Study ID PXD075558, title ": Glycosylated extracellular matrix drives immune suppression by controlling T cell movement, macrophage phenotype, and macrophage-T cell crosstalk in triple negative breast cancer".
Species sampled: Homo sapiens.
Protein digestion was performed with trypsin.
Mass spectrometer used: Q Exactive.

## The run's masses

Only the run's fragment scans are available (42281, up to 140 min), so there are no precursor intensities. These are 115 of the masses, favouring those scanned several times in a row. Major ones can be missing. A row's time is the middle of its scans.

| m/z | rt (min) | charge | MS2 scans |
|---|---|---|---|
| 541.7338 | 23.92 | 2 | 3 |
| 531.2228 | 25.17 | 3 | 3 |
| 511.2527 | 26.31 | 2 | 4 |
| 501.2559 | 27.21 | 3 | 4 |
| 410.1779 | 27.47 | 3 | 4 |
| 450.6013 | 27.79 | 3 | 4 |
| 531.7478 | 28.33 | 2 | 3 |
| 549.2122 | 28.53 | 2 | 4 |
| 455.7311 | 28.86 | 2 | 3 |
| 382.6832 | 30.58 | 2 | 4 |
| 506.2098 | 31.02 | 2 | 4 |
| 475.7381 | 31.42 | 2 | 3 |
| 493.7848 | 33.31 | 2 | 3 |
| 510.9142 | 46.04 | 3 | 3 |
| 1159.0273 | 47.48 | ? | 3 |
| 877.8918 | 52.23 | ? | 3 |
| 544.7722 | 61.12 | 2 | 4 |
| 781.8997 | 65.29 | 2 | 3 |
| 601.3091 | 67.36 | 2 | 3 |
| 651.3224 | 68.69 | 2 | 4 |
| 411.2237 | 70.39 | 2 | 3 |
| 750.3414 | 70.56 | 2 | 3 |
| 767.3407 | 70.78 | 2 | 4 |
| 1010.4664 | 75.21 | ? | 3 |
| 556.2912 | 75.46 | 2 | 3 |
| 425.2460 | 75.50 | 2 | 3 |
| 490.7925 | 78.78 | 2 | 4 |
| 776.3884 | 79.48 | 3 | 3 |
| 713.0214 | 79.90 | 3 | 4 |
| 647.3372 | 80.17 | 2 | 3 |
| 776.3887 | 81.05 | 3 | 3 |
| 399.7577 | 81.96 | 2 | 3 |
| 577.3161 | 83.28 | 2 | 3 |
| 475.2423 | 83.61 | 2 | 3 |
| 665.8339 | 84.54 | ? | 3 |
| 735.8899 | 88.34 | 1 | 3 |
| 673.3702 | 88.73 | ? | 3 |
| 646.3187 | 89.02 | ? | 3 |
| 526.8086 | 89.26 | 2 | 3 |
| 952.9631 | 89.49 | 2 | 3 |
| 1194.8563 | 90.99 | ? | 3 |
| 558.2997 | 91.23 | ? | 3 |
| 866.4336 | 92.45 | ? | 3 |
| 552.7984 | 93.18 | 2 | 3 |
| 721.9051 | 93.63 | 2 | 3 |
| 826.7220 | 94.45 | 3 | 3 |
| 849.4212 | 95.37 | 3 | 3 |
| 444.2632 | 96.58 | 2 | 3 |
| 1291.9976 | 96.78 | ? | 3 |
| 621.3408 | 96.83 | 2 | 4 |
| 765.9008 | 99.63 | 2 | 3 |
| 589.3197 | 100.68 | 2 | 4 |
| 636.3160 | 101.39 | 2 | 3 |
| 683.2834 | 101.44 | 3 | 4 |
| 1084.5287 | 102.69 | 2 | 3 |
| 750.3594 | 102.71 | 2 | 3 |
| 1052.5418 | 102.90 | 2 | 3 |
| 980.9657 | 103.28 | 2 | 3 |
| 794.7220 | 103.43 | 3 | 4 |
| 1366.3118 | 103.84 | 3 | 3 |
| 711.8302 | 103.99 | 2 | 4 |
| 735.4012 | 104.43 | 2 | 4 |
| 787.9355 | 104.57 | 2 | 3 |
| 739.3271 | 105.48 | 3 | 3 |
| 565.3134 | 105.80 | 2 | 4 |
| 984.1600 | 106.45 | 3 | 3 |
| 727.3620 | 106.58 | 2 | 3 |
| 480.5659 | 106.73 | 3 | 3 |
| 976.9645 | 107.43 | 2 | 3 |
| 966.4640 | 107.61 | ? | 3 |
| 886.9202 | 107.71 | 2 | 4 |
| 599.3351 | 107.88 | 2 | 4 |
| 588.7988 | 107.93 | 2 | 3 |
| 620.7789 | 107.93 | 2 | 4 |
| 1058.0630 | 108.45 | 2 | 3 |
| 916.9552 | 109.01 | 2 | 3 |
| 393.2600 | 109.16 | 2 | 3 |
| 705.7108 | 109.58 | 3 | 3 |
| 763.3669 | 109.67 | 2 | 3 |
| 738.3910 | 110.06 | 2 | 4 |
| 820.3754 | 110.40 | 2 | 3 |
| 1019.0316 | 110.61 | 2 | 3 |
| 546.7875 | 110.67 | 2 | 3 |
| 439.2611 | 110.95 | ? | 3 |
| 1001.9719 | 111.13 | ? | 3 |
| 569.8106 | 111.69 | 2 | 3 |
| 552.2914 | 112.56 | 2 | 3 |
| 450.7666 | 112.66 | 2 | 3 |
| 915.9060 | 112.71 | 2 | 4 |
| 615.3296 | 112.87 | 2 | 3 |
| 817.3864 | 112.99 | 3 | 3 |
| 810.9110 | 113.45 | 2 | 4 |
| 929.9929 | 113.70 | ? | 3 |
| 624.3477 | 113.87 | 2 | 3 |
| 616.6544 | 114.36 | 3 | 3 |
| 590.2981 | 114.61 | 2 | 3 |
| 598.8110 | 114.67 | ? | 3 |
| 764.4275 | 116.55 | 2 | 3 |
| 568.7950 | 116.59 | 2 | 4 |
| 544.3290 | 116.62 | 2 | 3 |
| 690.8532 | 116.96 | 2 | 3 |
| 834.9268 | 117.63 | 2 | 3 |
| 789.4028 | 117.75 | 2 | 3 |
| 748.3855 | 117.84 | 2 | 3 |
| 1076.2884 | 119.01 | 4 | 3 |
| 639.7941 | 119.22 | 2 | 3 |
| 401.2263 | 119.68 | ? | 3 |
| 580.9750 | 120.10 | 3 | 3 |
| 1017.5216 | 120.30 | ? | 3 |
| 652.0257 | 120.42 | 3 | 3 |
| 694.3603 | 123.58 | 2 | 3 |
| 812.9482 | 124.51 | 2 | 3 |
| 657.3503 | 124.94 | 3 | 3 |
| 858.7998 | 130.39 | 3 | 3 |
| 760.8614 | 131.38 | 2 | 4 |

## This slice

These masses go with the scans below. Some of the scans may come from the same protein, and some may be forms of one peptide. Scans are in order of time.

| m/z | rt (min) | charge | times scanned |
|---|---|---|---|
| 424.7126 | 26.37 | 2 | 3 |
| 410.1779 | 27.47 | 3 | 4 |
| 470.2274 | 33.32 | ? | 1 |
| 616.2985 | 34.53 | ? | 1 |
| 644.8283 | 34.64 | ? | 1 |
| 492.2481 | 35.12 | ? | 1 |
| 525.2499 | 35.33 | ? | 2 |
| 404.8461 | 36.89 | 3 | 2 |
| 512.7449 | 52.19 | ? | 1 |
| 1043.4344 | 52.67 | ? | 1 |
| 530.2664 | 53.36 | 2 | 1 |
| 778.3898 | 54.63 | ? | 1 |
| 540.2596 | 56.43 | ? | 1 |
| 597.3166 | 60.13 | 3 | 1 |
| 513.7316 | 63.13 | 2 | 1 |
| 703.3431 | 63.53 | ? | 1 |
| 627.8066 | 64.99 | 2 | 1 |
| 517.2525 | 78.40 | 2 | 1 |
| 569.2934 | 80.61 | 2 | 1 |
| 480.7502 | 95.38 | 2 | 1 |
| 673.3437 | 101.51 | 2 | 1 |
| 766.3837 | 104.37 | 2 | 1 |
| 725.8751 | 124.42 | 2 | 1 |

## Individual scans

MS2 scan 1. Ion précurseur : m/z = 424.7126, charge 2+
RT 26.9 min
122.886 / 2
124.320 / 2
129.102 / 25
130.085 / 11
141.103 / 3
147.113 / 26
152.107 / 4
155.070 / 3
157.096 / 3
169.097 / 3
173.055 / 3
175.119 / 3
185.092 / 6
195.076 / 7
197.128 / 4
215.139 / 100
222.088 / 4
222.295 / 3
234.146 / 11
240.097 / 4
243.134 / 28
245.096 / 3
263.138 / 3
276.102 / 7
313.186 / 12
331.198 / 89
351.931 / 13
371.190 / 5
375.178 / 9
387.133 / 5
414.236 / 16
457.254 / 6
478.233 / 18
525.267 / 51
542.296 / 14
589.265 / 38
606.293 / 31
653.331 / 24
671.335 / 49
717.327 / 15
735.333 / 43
Hits: {"LEQM[+15.9949]PSK": 0.99}
Peak assignments: 129.102 y(1)-H2O, 130.085 y(1)-NH3, 147.113 y(1), 157.096 PS-CO internal, 185.092 PS internal, 215.139 a(2), 234.146 y(2), 243.134 b(2), 245.096 M[+15.9949]P internal, 276.102 QM[+15.9949] internal, 313.186 y(3)-H2O, 331.198 y(3), 371.190 b(3), 414.236 y(4)-CH4SO, 478.233 y(4), 542.296 y(5)-CH4SO, 589.265 y(5)-NH3, 606.293 y(5), 671.335 y(6)-CH4SO, 717.327 y(6)-H2O, 735.333 y(6)

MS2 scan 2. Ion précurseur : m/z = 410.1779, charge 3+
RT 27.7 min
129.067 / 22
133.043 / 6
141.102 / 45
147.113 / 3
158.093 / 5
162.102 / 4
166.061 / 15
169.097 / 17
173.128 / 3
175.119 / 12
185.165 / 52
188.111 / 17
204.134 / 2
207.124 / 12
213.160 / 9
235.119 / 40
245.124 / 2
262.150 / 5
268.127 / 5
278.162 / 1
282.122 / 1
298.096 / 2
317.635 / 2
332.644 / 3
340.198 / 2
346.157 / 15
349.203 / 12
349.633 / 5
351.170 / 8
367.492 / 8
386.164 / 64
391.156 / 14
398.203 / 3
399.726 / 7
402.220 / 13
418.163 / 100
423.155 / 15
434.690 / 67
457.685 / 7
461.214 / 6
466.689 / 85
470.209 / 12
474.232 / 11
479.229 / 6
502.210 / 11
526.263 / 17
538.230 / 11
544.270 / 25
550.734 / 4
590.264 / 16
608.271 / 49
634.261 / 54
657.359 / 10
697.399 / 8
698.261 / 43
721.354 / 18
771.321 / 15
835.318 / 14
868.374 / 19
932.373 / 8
Hits: {"GAPAPHC[+57.0215]EM[+15.9949]SR": 0.99}
Peak assignments: 129.067 b(2), 133.043 imm. C(cam), 158.093 y(1)-NH3, 175.119 y(1), 245.124 y(2)-NH3, 262.150 y(2), 317.635 y(5)-CH4SO++, 346.157 b(7)++, 349.633 y(5)++, 367.492 y(9)+++, 386.164 y(6)-CH4SO++, 418.163 y(6)++, 434.690 y(7)-CH4SO++, 457.685 y(7)-H2O++, 466.689 y(7)++, 470.209 y(8)-CH4SO++, 474.232 y(4)-CH4SO, 502.210 y(8)++, 538.230 y(4), 550.734 y(9)++, 634.261 y(5)-CH4SO, 698.261 y(5), 771.321 y(6)-CH4SO, 835.318 y(6), 868.374 y(7)-CH4SO, 932.373 y(7)

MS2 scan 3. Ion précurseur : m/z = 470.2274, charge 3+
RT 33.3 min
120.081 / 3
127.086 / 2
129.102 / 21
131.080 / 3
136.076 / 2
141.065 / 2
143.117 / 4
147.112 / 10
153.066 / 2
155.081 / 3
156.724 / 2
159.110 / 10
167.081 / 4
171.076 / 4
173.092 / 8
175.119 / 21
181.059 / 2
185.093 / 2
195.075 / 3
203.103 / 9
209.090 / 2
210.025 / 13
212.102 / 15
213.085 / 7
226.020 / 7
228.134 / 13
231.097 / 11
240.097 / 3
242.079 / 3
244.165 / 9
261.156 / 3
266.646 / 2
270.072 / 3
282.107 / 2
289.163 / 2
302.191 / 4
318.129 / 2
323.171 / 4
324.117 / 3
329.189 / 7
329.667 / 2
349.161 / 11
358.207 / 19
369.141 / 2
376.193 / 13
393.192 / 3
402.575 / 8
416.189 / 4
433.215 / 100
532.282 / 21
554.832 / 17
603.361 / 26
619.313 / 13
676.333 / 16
Hits: {"VQTESSTGSVGSNR": 0.99}
Peak assignments: 175.119 y(1), 203.103 TE-CO internal, 213.085 TE-H2O internal, 228.134 b(2), 231.097 TE internal, 266.646 y(5)++, 289.163 y(2), 318.129 TES internal, 329.667 y(7)-H2O++, 376.193 y(3), 416.189 y(4)-NH3, 433.215 y(4), 532.282 y(5), 619.313 y(6), 676.333 y(7)

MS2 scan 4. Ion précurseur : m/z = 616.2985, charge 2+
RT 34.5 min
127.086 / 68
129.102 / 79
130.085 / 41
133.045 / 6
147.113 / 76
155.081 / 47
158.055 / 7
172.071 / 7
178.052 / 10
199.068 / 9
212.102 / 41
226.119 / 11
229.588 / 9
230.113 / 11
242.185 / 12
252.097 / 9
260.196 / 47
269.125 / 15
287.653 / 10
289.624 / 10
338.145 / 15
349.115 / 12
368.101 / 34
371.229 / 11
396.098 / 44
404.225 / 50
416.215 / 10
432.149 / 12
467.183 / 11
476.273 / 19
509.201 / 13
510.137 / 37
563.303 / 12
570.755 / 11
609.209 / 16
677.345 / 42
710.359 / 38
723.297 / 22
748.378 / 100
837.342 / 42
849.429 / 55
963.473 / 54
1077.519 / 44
Hits: {"GPNNTANSSEIK": 0.99}
Peak assignments: 127.086 a(2), 129.102 y(1)-H2O, 130.085 y(1)-NH3, 147.113 y(1), 155.081 b(2), 212.102 PN internal, 242.185 y(2)-H2O, 252.097 b(3)-NH3, 260.196 y(2), 269.125 b(3), 371.229 y(3)-H2O, 416.215 y(8)-H2O++, 467.183 b(5)-NH3, 476.273 y(4), 563.303 y(5), 677.345 y(6), 748.378 y(7), 849.429 y(8), 963.473 y(9), 1077.519 y(10)

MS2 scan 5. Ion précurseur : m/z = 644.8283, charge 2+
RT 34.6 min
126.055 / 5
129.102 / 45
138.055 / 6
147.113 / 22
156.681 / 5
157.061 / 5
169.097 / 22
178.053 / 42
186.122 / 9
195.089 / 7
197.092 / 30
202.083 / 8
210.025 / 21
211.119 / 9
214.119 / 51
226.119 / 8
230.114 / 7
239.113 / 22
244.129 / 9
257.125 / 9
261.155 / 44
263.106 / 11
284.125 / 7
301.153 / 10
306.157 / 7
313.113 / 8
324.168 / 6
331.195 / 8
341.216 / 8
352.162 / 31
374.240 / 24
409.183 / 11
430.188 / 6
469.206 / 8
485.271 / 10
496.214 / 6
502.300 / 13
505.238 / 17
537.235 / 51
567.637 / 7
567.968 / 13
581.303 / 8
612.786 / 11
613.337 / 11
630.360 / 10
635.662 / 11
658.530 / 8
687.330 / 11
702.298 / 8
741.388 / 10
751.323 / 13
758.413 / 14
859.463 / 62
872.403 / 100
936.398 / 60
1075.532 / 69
Hits: {"VNSETQQQLNK": 0.99}
Peak assignments: 129.102 y(1)-H2O, 147.113 y(1), 186.122 a(2), 197.092 b(2)-NH3, 214.119 b(2), 244.129 y(2)-NH3, 261.155 y(2), 284.125 b(3)-NH3, 301.153 b(3), 374.240 y(3), 430.188 b(4), 485.271 y(4)-NH3, 502.300 y(4), 613.337 y(5)-NH3, 630.360 y(5), 741.388 y(6)-NH3, 758.413 y(6), 859.463 y(7), 1075.532 y(9)

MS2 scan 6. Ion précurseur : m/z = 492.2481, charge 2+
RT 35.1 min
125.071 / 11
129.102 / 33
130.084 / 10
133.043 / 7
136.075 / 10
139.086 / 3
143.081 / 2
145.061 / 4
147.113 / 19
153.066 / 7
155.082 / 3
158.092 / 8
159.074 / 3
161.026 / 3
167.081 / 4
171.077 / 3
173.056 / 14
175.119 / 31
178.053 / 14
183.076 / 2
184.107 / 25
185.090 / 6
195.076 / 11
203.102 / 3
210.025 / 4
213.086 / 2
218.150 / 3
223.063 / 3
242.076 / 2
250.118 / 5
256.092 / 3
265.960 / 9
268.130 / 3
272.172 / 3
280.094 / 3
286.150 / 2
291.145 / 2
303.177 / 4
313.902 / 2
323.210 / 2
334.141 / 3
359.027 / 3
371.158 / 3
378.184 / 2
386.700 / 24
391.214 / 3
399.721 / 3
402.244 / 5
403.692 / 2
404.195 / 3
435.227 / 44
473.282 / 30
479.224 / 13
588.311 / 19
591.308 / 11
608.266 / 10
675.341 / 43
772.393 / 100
Hits: {"NPPSDAVQR": 0.99}
Peak assignments: 158.092 y(1)-NH3, 167.081 PS-H2O internal, 175.119 y(1), 184.107 a(2), 185.090 PS internal, 195.076 b(2)-NH3, 286.150 y(2)-NH3, 291.145 b(3)-H2O, 303.177 y(2), 371.158 PSDA internal, 386.700 y(7)++, 402.244 y(3), 435.227 y(8)++, 473.282 y(4), 588.311 y(5), 675.341 y(6), 772.393 y(7)

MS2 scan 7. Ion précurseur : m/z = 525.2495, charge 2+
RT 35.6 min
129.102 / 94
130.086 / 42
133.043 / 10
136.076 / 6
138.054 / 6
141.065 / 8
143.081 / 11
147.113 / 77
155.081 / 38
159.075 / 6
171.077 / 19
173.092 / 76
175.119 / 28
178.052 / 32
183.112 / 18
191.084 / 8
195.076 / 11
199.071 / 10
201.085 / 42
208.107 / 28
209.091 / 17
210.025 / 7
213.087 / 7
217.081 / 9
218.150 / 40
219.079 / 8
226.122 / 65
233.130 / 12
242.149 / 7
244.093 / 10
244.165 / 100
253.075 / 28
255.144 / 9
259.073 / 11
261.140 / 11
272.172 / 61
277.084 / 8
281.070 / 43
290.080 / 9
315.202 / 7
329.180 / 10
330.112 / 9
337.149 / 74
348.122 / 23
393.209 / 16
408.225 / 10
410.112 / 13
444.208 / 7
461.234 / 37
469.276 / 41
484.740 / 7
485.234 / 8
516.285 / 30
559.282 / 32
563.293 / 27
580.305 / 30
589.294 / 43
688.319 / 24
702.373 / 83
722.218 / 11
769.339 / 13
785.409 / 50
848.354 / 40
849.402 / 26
Hits: {"AEM[+15.9949]LQNEAK": 0.99}
Peak assignments: 129.102 y(1)-H2O, 130.086 y(1)-NH3, 147.113 y(1), 173.092 a(2), 201.085 b(2), 218.150 y(2), 329.180 y(3)-H2O, 330.112 b(3)-H2O, 348.122 b(3), 444.208 y(4)-NH3, 461.234 y(4), 485.234 LQNE internal, 589.294 y(5), 702.373 y(6), 785.409 y(7)-CH4SO, 849.402 y(7)

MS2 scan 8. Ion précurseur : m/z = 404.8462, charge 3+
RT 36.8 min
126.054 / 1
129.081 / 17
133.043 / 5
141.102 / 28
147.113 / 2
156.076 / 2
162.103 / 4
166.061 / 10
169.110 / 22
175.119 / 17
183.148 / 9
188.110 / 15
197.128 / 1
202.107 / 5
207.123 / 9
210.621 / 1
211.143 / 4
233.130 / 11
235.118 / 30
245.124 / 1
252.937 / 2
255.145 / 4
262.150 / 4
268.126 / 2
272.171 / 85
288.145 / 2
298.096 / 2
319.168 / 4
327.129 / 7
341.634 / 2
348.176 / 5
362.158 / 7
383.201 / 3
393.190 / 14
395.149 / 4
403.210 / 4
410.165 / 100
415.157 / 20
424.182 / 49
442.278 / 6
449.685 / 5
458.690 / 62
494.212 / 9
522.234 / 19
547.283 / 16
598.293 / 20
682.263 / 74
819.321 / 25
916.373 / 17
Relative to scan 2, the neutral mass is about 16.00 Da lighter. Shared peaks include that scan's y(1) and y(2). Moved by the same mass, divided by the ion's charge: scan 2's y(4) to 522.234, y(5) to 682.263, y(5)++ to 341.634, y(6) to 819.321, y(6)++ to 410.165.
Hits: {"GAPAPHC[+57.0215]EMSR": 0.99}
Peak assignments: 133.043 imm. C(cam), 175.119 y(1), 207.123 PH-CO internal, 235.118 PH internal, 245.124 y(2)-NH3, 262.150 y(2), 298.096 HC[+57.0215] internal, 341.634 y(5)++, 362.158 y(9)+++, 393.190 y(3), 395.149 PHC[+57.0215] internal, 403.210 PAPH internal, 410.165 y(6)++, 449.685 y(7)-H2O++, 458.690 y(7)++, 494.212 y(8)++, 522.234 y(4), 682.263 y(5), 819.321 y(6), 916.373 y(7)

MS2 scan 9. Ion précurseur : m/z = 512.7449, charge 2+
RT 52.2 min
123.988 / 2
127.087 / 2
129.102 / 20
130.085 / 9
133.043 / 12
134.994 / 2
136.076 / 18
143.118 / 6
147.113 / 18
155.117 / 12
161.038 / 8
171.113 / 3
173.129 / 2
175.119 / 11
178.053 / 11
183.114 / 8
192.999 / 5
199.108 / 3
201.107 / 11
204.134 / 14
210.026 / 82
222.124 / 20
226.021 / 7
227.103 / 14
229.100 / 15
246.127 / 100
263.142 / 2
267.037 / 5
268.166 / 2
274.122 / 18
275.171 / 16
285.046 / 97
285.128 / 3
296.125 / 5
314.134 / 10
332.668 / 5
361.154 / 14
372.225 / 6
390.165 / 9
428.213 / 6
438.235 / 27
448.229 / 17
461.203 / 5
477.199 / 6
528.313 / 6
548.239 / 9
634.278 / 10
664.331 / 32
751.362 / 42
Hits: {"C[+57.0215]LSPEYAGK": 0.90}
Peak assignments: 129.102 y(1)-H2O, 130.085 y(1)-NH3, 133.043 a(1), 136.076 imm. Y, 147.113 y(1), 199.108 PE-CO internal, 204.134 y(2), 227.103 PE internal, 246.127 a(2), 274.122 b(2), 275.171 y(3), 296.125 SPE-H2O internal, 314.134 SPE internal, 332.668 y(6)++, 361.154 b(3), 390.165 PEY internal, 438.235 y(4), 461.203 PEYA internal, 477.199 SPEY internal, 664.331 y(6), 751.362 y(7)

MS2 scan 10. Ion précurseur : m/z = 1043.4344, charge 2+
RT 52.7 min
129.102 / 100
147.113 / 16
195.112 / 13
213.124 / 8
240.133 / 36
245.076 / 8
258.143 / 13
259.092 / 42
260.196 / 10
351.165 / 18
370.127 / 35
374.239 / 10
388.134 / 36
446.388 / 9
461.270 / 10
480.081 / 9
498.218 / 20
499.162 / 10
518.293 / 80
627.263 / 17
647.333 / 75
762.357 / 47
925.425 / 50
Hits: {"KEEEEEEEEYDEGSNLK": 0.95}
Peak assignments: 129.102 y(1)-H2O, 147.113 y(1), 240.133 b(2)-H2O, 245.076 DE internal, 258.143 b(2), 259.092 EE internal, 260.196 y(2), 374.239 y(3), 388.134 EEE internal, 461.270 y(4), 498.218 b(4)-H2O, 518.293 y(5), 627.263 b(5)-H2O, 647.333 y(6), 762.357 y(7), 925.425 y(8)

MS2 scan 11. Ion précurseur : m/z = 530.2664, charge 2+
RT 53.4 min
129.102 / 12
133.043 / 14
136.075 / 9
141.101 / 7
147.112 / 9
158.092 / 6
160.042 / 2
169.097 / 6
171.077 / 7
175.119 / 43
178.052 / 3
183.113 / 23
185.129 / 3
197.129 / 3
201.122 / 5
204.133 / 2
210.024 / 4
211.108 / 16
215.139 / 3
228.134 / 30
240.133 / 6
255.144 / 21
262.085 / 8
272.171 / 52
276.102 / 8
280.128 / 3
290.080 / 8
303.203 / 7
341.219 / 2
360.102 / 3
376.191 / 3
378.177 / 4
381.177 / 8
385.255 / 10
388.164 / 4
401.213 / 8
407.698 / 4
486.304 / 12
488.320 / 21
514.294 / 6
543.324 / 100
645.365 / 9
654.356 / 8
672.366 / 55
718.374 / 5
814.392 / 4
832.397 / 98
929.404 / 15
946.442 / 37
Hits: {"INC[+57.0215]EGTIPR": 0.99}
Peak assignments: 133.043 imm. C(cam), 158.092 y(1)-NH3, 175.119 y(1), 197.129 TI-H2O internal, 211.108 b(2)-NH3, 215.139 TI internal, 228.134 b(2), 255.144 y(2)-NH3, 262.085 C[+57.0215]E-CO internal, 272.171 y(2), 290.080 C[+57.0215]E internal, 385.255 y(3), 388.164 b(3), 407.698 y(7)-H2O++, 486.304 y(4), 543.324 y(5), 654.356 y(6)-H2O, 672.366 y(6), 814.392 y(7)-H2O, 832.397 y(7), 929.404 y(8)-NH3, 946.442 y(8)

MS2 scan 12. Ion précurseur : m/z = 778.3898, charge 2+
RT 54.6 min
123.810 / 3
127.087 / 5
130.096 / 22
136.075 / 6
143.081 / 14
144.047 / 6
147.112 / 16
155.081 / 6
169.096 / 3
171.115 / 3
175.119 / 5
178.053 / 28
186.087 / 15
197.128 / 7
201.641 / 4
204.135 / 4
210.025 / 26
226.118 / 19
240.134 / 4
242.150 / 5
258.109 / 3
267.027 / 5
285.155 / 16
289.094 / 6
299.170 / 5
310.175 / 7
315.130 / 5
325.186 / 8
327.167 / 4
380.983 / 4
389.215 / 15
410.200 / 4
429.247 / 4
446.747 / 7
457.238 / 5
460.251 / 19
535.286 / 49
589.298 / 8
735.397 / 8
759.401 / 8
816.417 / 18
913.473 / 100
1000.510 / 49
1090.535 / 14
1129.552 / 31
Hits: {"AAVGQESPGGLEAGNAK": 0.99}
Peak assignments: 127.087 PG-CO internal, 143.081 b(2), 147.112 y(1), 155.081 PG internal, 186.087 GQ internal, 242.150 b(3), 258.109 QE internal, 285.155 VGQ internal, 299.170 b(4), 315.130 GQE internal, 325.186 PGGL internal, 389.215 y(4), 410.200 b(5)-NH3, 457.238 y(10)++, 460.251 y(5), 589.298 y(6), 759.401 y(8), 816.417 y(9), 913.473 y(10), 1000.510 y(11), 1129.552 y(12)

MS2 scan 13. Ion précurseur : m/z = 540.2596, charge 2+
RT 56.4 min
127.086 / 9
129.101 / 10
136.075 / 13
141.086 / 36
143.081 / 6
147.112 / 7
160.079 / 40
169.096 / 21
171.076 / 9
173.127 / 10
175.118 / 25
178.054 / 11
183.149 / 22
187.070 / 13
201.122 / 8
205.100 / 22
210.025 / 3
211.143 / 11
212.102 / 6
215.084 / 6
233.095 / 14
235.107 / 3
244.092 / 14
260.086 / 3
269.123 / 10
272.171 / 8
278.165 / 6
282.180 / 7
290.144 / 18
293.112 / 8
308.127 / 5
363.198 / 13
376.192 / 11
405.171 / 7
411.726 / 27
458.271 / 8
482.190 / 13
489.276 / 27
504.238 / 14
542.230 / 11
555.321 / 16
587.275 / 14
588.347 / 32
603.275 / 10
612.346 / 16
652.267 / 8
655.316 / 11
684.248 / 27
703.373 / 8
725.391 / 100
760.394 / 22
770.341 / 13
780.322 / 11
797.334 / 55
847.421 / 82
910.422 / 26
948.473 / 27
Hits: {"MTSGDVLSNR": 0.99}
Peak assignments: 175.118 y(1), 205.100 a(2), 215.084 b(2)-H2O, 233.095 b(2), 260.086 SGD internal, 376.192 y(3), 489.276 y(4), 588.347 y(5), 703.373 y(6), 760.394 y(7), 847.421 y(8), 948.473 y(9)

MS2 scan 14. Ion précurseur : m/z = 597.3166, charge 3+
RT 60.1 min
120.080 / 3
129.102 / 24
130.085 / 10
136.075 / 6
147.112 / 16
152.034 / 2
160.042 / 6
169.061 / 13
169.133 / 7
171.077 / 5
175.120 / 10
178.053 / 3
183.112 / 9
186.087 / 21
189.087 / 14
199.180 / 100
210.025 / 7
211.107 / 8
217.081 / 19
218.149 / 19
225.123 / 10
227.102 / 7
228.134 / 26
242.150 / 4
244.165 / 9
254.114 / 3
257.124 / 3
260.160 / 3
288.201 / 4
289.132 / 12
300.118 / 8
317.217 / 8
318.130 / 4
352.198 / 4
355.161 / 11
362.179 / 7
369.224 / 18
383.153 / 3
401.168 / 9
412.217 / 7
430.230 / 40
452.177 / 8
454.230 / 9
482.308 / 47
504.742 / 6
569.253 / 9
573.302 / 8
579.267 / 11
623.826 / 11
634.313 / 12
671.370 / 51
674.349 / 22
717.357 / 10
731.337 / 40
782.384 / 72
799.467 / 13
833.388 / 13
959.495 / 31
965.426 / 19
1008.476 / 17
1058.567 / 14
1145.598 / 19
Hits: {"LISETTSVC[+57.0215]KPEQVAK": 0.99}
Peak assignments: 129.102 y(1)-H2O, 130.085 y(1)-NH3, 147.112 y(1), 171.077 TS-H2O internal, 189.087 TS internal, 199.180 a(2), 217.081 SE internal, 218.149 y(2), 227.102 PE internal, 228.134 QV internal, 289.132 C[+57.0215]K internal, 300.118 SET-H2O internal, 317.217 y(3), 318.130 SET internal, 355.161 PEQ internal, 454.230 PEQV internal, 573.302 y(10)++, 623.826 y(11)++, 671.370 y(6), 674.349 y(12)++, 782.384 y(14)++, 799.467 y(7), 959.495 y(8), 1058.567 y(9), 1145.598 y(10)

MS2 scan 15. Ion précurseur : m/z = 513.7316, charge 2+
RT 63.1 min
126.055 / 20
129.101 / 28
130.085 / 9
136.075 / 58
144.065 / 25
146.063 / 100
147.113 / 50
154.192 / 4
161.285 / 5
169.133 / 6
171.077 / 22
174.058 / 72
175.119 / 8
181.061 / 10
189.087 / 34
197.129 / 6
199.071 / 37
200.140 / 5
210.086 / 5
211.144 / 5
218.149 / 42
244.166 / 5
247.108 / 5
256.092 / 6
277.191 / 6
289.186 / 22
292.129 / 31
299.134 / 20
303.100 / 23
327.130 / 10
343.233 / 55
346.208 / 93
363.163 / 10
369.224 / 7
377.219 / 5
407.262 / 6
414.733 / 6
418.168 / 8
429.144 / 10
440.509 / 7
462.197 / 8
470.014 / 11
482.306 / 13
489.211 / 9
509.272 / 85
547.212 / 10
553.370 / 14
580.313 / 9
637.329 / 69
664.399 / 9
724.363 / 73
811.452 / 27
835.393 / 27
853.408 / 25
Hits: {"[+42.0106]-MESGAYGAAK": 0.99}
Peak assignments: 129.101 y(1)-H2O, 130.085 y(1)-NH3, 136.075 imm. Y, 146.063 a(1), 147.113 y(1), 174.058 b(1), 200.140 y(2)-H2O, 218.149 y(2), 289.186 y(3), 292.129 GAY internal, 303.100 b(2), 346.208 y(4), 363.163 AYGA internal, 429.144 b(4)-H2O, 509.272 y(5), 580.313 y(6), 637.329 y(7), 724.363 y(8), 835.393 y(9)-H2O, 853.408 y(9)

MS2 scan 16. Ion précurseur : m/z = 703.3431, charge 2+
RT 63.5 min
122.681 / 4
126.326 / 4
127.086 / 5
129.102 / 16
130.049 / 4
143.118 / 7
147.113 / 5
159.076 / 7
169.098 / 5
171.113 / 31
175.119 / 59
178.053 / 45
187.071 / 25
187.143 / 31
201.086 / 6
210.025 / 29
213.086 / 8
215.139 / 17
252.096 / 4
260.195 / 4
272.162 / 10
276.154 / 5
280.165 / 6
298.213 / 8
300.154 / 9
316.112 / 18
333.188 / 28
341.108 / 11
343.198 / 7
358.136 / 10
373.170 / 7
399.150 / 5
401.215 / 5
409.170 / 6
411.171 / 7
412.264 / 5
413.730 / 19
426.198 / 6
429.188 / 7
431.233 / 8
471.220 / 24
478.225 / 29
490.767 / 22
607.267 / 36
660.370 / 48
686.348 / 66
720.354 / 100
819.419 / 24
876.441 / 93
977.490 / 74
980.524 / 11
Hits: {"IGEETGVIETSDR": 0.99}
Peak assignments: 143.118 a(2), 159.076 TG internal, 171.113 b(2), 175.119 y(1), 187.071 GE internal, 272.162 a(3), 300.154 b(3), 316.112 GEE internal, 478.225 y(4), 607.267 y(5), 720.354 y(6), 819.419 y(7), 876.441 y(8), 977.490 y(9)

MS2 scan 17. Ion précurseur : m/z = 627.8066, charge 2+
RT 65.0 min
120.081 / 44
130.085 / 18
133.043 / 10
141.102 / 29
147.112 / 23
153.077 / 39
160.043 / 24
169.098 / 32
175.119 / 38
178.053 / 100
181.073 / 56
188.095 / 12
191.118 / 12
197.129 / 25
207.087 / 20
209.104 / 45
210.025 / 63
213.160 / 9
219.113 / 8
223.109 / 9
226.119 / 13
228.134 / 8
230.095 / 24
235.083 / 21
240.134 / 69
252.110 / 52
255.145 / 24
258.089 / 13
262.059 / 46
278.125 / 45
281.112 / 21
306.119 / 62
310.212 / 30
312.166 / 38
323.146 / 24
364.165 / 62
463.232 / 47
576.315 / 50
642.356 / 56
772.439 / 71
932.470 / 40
Hits: {"[+43.0058]-HAAC[+57.0215]PVLVGC[+57.0215]K": 0.90}
Peak assignments: 130.085 y(1)-NH3, 133.043 imm. C(cam), 147.112 y(1), 153.077 a(1), 181.073 b(1), 252.110 b(2), 310.212 PVL internal, 323.146 b(3), 364.165 y(3), 463.232 y(4), 576.315 y(5), 772.439 y(7), 932.470 y(8)

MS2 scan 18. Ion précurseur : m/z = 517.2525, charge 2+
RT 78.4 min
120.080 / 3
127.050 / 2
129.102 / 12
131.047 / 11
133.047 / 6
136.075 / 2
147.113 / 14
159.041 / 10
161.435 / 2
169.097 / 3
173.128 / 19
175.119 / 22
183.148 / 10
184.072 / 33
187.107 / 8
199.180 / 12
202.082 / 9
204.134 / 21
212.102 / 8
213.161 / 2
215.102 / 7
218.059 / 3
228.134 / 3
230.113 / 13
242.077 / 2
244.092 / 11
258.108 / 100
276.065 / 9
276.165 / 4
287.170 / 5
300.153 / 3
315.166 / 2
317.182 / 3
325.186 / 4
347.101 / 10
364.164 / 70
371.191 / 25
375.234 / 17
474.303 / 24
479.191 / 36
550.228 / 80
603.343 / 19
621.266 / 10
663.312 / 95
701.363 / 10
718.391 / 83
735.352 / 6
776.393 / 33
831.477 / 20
Hits: {"[+43.0058]-DVIIADC[+57.0215]GK": 0.90}
Peak assignments: 129.102 y(1)-H2O, 131.047 a(1), 147.113 y(1), 159.041 b(1), 187.107 y(2)-NH3, 204.134 y(2), 213.161 VI internal, 218.059 C[+57.0215]G internal, 230.113 a(2), 258.108 b(2), 276.065 DC[+57.0215] internal, 300.153 IAD internal, 347.101 ADC[+57.0215] internal, 364.164 y(3), 371.191 b(3), 479.191 y(4), 550.228 y(5), 663.312 y(6), 776.393 y(7)

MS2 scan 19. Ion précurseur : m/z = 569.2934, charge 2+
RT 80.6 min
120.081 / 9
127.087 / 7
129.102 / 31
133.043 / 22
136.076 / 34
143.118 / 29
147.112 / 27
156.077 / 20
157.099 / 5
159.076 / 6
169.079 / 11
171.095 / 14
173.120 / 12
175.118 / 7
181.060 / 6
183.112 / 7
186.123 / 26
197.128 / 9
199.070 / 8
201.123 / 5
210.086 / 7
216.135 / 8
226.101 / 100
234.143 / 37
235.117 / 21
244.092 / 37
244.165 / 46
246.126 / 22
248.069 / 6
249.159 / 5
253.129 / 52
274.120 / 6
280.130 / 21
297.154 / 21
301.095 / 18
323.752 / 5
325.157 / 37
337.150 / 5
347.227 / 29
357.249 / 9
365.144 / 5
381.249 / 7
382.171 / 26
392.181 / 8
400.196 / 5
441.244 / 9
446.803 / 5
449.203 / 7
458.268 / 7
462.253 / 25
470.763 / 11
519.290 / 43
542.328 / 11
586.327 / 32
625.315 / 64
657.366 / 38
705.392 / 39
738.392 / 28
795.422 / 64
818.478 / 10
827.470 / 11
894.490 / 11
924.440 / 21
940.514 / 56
Hits: {"ENVGIYN[+0.9840]LSK": 0.99}
Peak assignments: 129.102 y(1)-H2O, 136.076 imm. Y, 147.112 y(1), 216.135 y(2)-H2O, 234.143 y(2), 244.092 b(2), 347.227 y(3), 382.171 b(4)-H2O, 392.181 IYN[+0.9840] internal, 449.203 GIYN[+0.9840] internal, 462.253 y(4), 625.315 y(5), 795.422 y(7), 894.490 y(8)

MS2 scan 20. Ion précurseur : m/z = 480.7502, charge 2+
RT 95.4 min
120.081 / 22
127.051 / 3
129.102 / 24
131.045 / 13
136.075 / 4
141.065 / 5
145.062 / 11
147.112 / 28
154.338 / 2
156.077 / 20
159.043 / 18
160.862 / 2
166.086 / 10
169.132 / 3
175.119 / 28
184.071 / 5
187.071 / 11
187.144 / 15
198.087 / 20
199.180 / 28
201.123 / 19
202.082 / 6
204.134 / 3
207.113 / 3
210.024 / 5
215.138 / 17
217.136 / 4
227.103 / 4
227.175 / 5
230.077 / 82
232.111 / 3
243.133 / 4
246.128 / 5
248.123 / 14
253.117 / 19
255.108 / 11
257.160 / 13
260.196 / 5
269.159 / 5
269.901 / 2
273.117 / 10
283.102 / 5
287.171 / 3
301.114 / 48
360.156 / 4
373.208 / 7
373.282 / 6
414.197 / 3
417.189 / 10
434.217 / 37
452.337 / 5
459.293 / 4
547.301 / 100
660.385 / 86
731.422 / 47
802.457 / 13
Hits: {"[+43.0058]-DAALLC[+57.0215]VR": 0.85}
Peak assignments: 131.045 a(1), 175.119 y(1), 199.180 LL-CO internal, 202.082 a(2), 227.175 LL internal, 230.077 b(2), 257.160 y(2)-NH3, 273.117 a(3), 283.102 b(3)-H2O, 301.114 b(3), 414.197 b(4), 417.189 y(3)-NH3, 434.217 y(3), 547.301 y(4), 660.385 y(5), 731.422 y(6), 802.457 y(7)

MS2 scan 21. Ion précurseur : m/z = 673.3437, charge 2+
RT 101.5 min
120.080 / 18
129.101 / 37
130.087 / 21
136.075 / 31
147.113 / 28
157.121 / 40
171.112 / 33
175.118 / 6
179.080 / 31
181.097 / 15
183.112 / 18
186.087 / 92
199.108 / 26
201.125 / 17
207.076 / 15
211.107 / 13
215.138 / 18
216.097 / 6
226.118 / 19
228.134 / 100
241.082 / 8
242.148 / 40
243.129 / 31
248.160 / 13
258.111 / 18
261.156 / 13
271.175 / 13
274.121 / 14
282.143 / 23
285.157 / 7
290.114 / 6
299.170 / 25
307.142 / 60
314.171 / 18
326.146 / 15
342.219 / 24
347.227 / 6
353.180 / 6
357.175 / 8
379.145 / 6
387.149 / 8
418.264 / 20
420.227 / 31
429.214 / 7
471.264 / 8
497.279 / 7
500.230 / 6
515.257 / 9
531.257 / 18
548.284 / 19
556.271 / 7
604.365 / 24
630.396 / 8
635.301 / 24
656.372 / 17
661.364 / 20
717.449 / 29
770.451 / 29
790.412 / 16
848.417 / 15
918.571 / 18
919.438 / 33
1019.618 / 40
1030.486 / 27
Hits: {"[+43.0058]-AALQEELQLC[+57.0215]K": 0.85}
Peak assignments: 129.101 y(1)-H2O, 130.087 y(1)-NH3, 147.113 y(1), 186.087 b(2), 271.175 a(3), 290.114 y(2)-NH3, 299.170 b(3), 307.142 y(2), 387.149 QEE internal, 420.227 y(3), 500.230 LQEE internal, 515.257 y(8)-H2O++, 531.257 y(4)-NH3, 548.284 y(4), 556.271 b(5), 661.364 y(5), 790.412 y(6), 1030.486 y(8)-NH3

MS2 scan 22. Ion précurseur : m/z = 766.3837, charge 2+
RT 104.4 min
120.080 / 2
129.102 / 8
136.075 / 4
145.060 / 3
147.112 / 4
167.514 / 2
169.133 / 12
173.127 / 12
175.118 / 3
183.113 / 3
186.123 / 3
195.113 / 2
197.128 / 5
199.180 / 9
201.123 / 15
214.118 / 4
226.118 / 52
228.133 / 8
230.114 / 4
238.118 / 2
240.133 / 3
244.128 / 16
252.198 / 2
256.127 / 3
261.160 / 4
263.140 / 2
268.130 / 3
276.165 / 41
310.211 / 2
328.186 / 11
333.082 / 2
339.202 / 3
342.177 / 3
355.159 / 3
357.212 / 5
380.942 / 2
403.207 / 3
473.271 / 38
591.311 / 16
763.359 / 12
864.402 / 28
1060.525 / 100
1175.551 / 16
Hits: {"[+43.0058]-TVLDPVTGDLSDTR": 0.90}
Peak assignments: 145.060 b(1), 169.133 PV-CO internal, 173.127 VT-CO internal, 175.118 y(1), 183.113 VT-H2O internal, 197.128 PV internal, 201.123 VT internal, 226.118 b(2)-H2O, 244.128 b(2), 276.165 y(2), 328.186 VLD internal, 339.202 b(3)-H2O, 357.212 b(3), 591.311 y(5), 763.359 y(7), 864.402 y(8), 1060.525 y(10), 1175.551 y(11)

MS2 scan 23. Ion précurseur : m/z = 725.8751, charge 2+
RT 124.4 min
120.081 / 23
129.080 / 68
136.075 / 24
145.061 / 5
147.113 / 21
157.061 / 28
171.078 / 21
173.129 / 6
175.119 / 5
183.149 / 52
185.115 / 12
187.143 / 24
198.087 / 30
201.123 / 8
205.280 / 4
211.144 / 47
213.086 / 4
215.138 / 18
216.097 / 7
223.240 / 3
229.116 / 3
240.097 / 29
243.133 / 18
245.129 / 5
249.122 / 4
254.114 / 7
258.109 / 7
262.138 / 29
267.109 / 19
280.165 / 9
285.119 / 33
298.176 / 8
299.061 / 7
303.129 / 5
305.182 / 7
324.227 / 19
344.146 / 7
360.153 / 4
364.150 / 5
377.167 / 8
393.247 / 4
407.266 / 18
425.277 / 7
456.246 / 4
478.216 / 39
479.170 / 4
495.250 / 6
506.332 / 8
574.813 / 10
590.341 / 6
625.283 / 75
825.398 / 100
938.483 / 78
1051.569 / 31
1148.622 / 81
Hits: {"GASSPLITVFTDDK": 0.99}
Peak assignments: 120.081 imm. F, 147.113 y(1), 173.129 TV-CO internal, 183.149 PL-CO internal, 187.143 IT-CO internal, 198.087 b(3)-H2O, 201.123 TV internal, 211.144 PL internal, 215.138 IT internal, 216.097 b(3), 249.122 FT internal, 262.138 y(2), 280.165 SPL-H2O internal, 285.119 b(4)-H2O, 298.176 SPL internal, 303.129 b(4), 324.227 PLI internal, 364.150 FTD internal, 377.167 y(3), 425.277 PLIT internal, 478.216 y(4), 495.250 b(6)-H2O, 574.813 y(10)++, 625.283 y(5), 825.398 y(7), 938.483 y(8), 1051.569 y(9), 1148.622 y(10)

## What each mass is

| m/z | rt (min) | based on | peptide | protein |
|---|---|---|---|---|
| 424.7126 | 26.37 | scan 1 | LEQM[+15.9949]PSK | PARP1 |
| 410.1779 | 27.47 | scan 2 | GAPAPHC[+57.0215]EM[+15.9949]SR | TAPBP |
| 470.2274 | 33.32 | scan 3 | VQTESSTGSVGSNR | PELO |
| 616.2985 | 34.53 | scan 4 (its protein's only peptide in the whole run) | GPNNTANSSEIK | ZNF800 (rests on one peptide) |
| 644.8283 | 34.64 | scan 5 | VNSETQQQLNK | CDK13 |
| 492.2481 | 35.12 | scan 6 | NPPSDAVQR | CASK |
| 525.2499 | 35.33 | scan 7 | AEM[+15.9949]LQNEAK | LAMB1 |
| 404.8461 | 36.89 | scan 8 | GAPAPHC[+57.0215]EMSR | TAPBP |
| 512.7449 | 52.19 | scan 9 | C[+57.0215]LSPEYAGK | LEMD3 |
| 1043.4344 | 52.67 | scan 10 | KEEEEEEEEYDEGSNLK | MLEC |
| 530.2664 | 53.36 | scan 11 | INC[+57.0215]EGTIPR | FAT1 |
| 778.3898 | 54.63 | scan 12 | AAVGQESPGGLEAGNAK | PDS5A |
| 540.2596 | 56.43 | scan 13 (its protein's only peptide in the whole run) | MTSGDVLSNR | BPNT2 (rests on one peptide) |
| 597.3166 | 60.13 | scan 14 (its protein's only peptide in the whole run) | LISETTSVC[+57.0215]KPEQVAK | KDSR (rests on one peptide) |
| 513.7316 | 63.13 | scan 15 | [+42.0106]-MESGAYGAAK | SYNGR2 |
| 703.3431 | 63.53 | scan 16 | IGEETGVIETSDR | FAT1 |
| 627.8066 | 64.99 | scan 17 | [+43.0058]-HAAC[+57.0215]PVLVGC[+57.0215]K | P4HA2 |
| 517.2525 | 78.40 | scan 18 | [+43.0058]-DVIIADC[+57.0215]GK | PPIB |
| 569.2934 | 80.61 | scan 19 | ENVGIYN[+0.9840]LSK | NOMO1 (or a close relative) |
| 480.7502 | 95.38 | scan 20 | [+43.0058]-DAALLC[+57.0215]VR | ATAD1 |
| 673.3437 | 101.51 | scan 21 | [+43.0058]-AALQEELQLC[+57.0215]K | FASN |
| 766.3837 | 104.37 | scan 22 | [+43.0058]-TVLDPVTGDLSDTR | SF3B3 |
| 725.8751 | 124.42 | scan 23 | GASSPLITVFTDDK | NOMO1 (or a close relative) |

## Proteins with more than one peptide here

- Scans 11 and 16: 2 peptides of Protocadherin Fat 1 (FAT1, Q14517). These scans cover residues 572-580 and 1084-1096 of its 4588 residues.
- Scans 19 and 23: 2 peptides of BOS complex subunit NOMO1 (NOMO1, Q15155). These scans cover residues 612-621 and 822-835 of its 1222 residues. Each could also come from a close relative.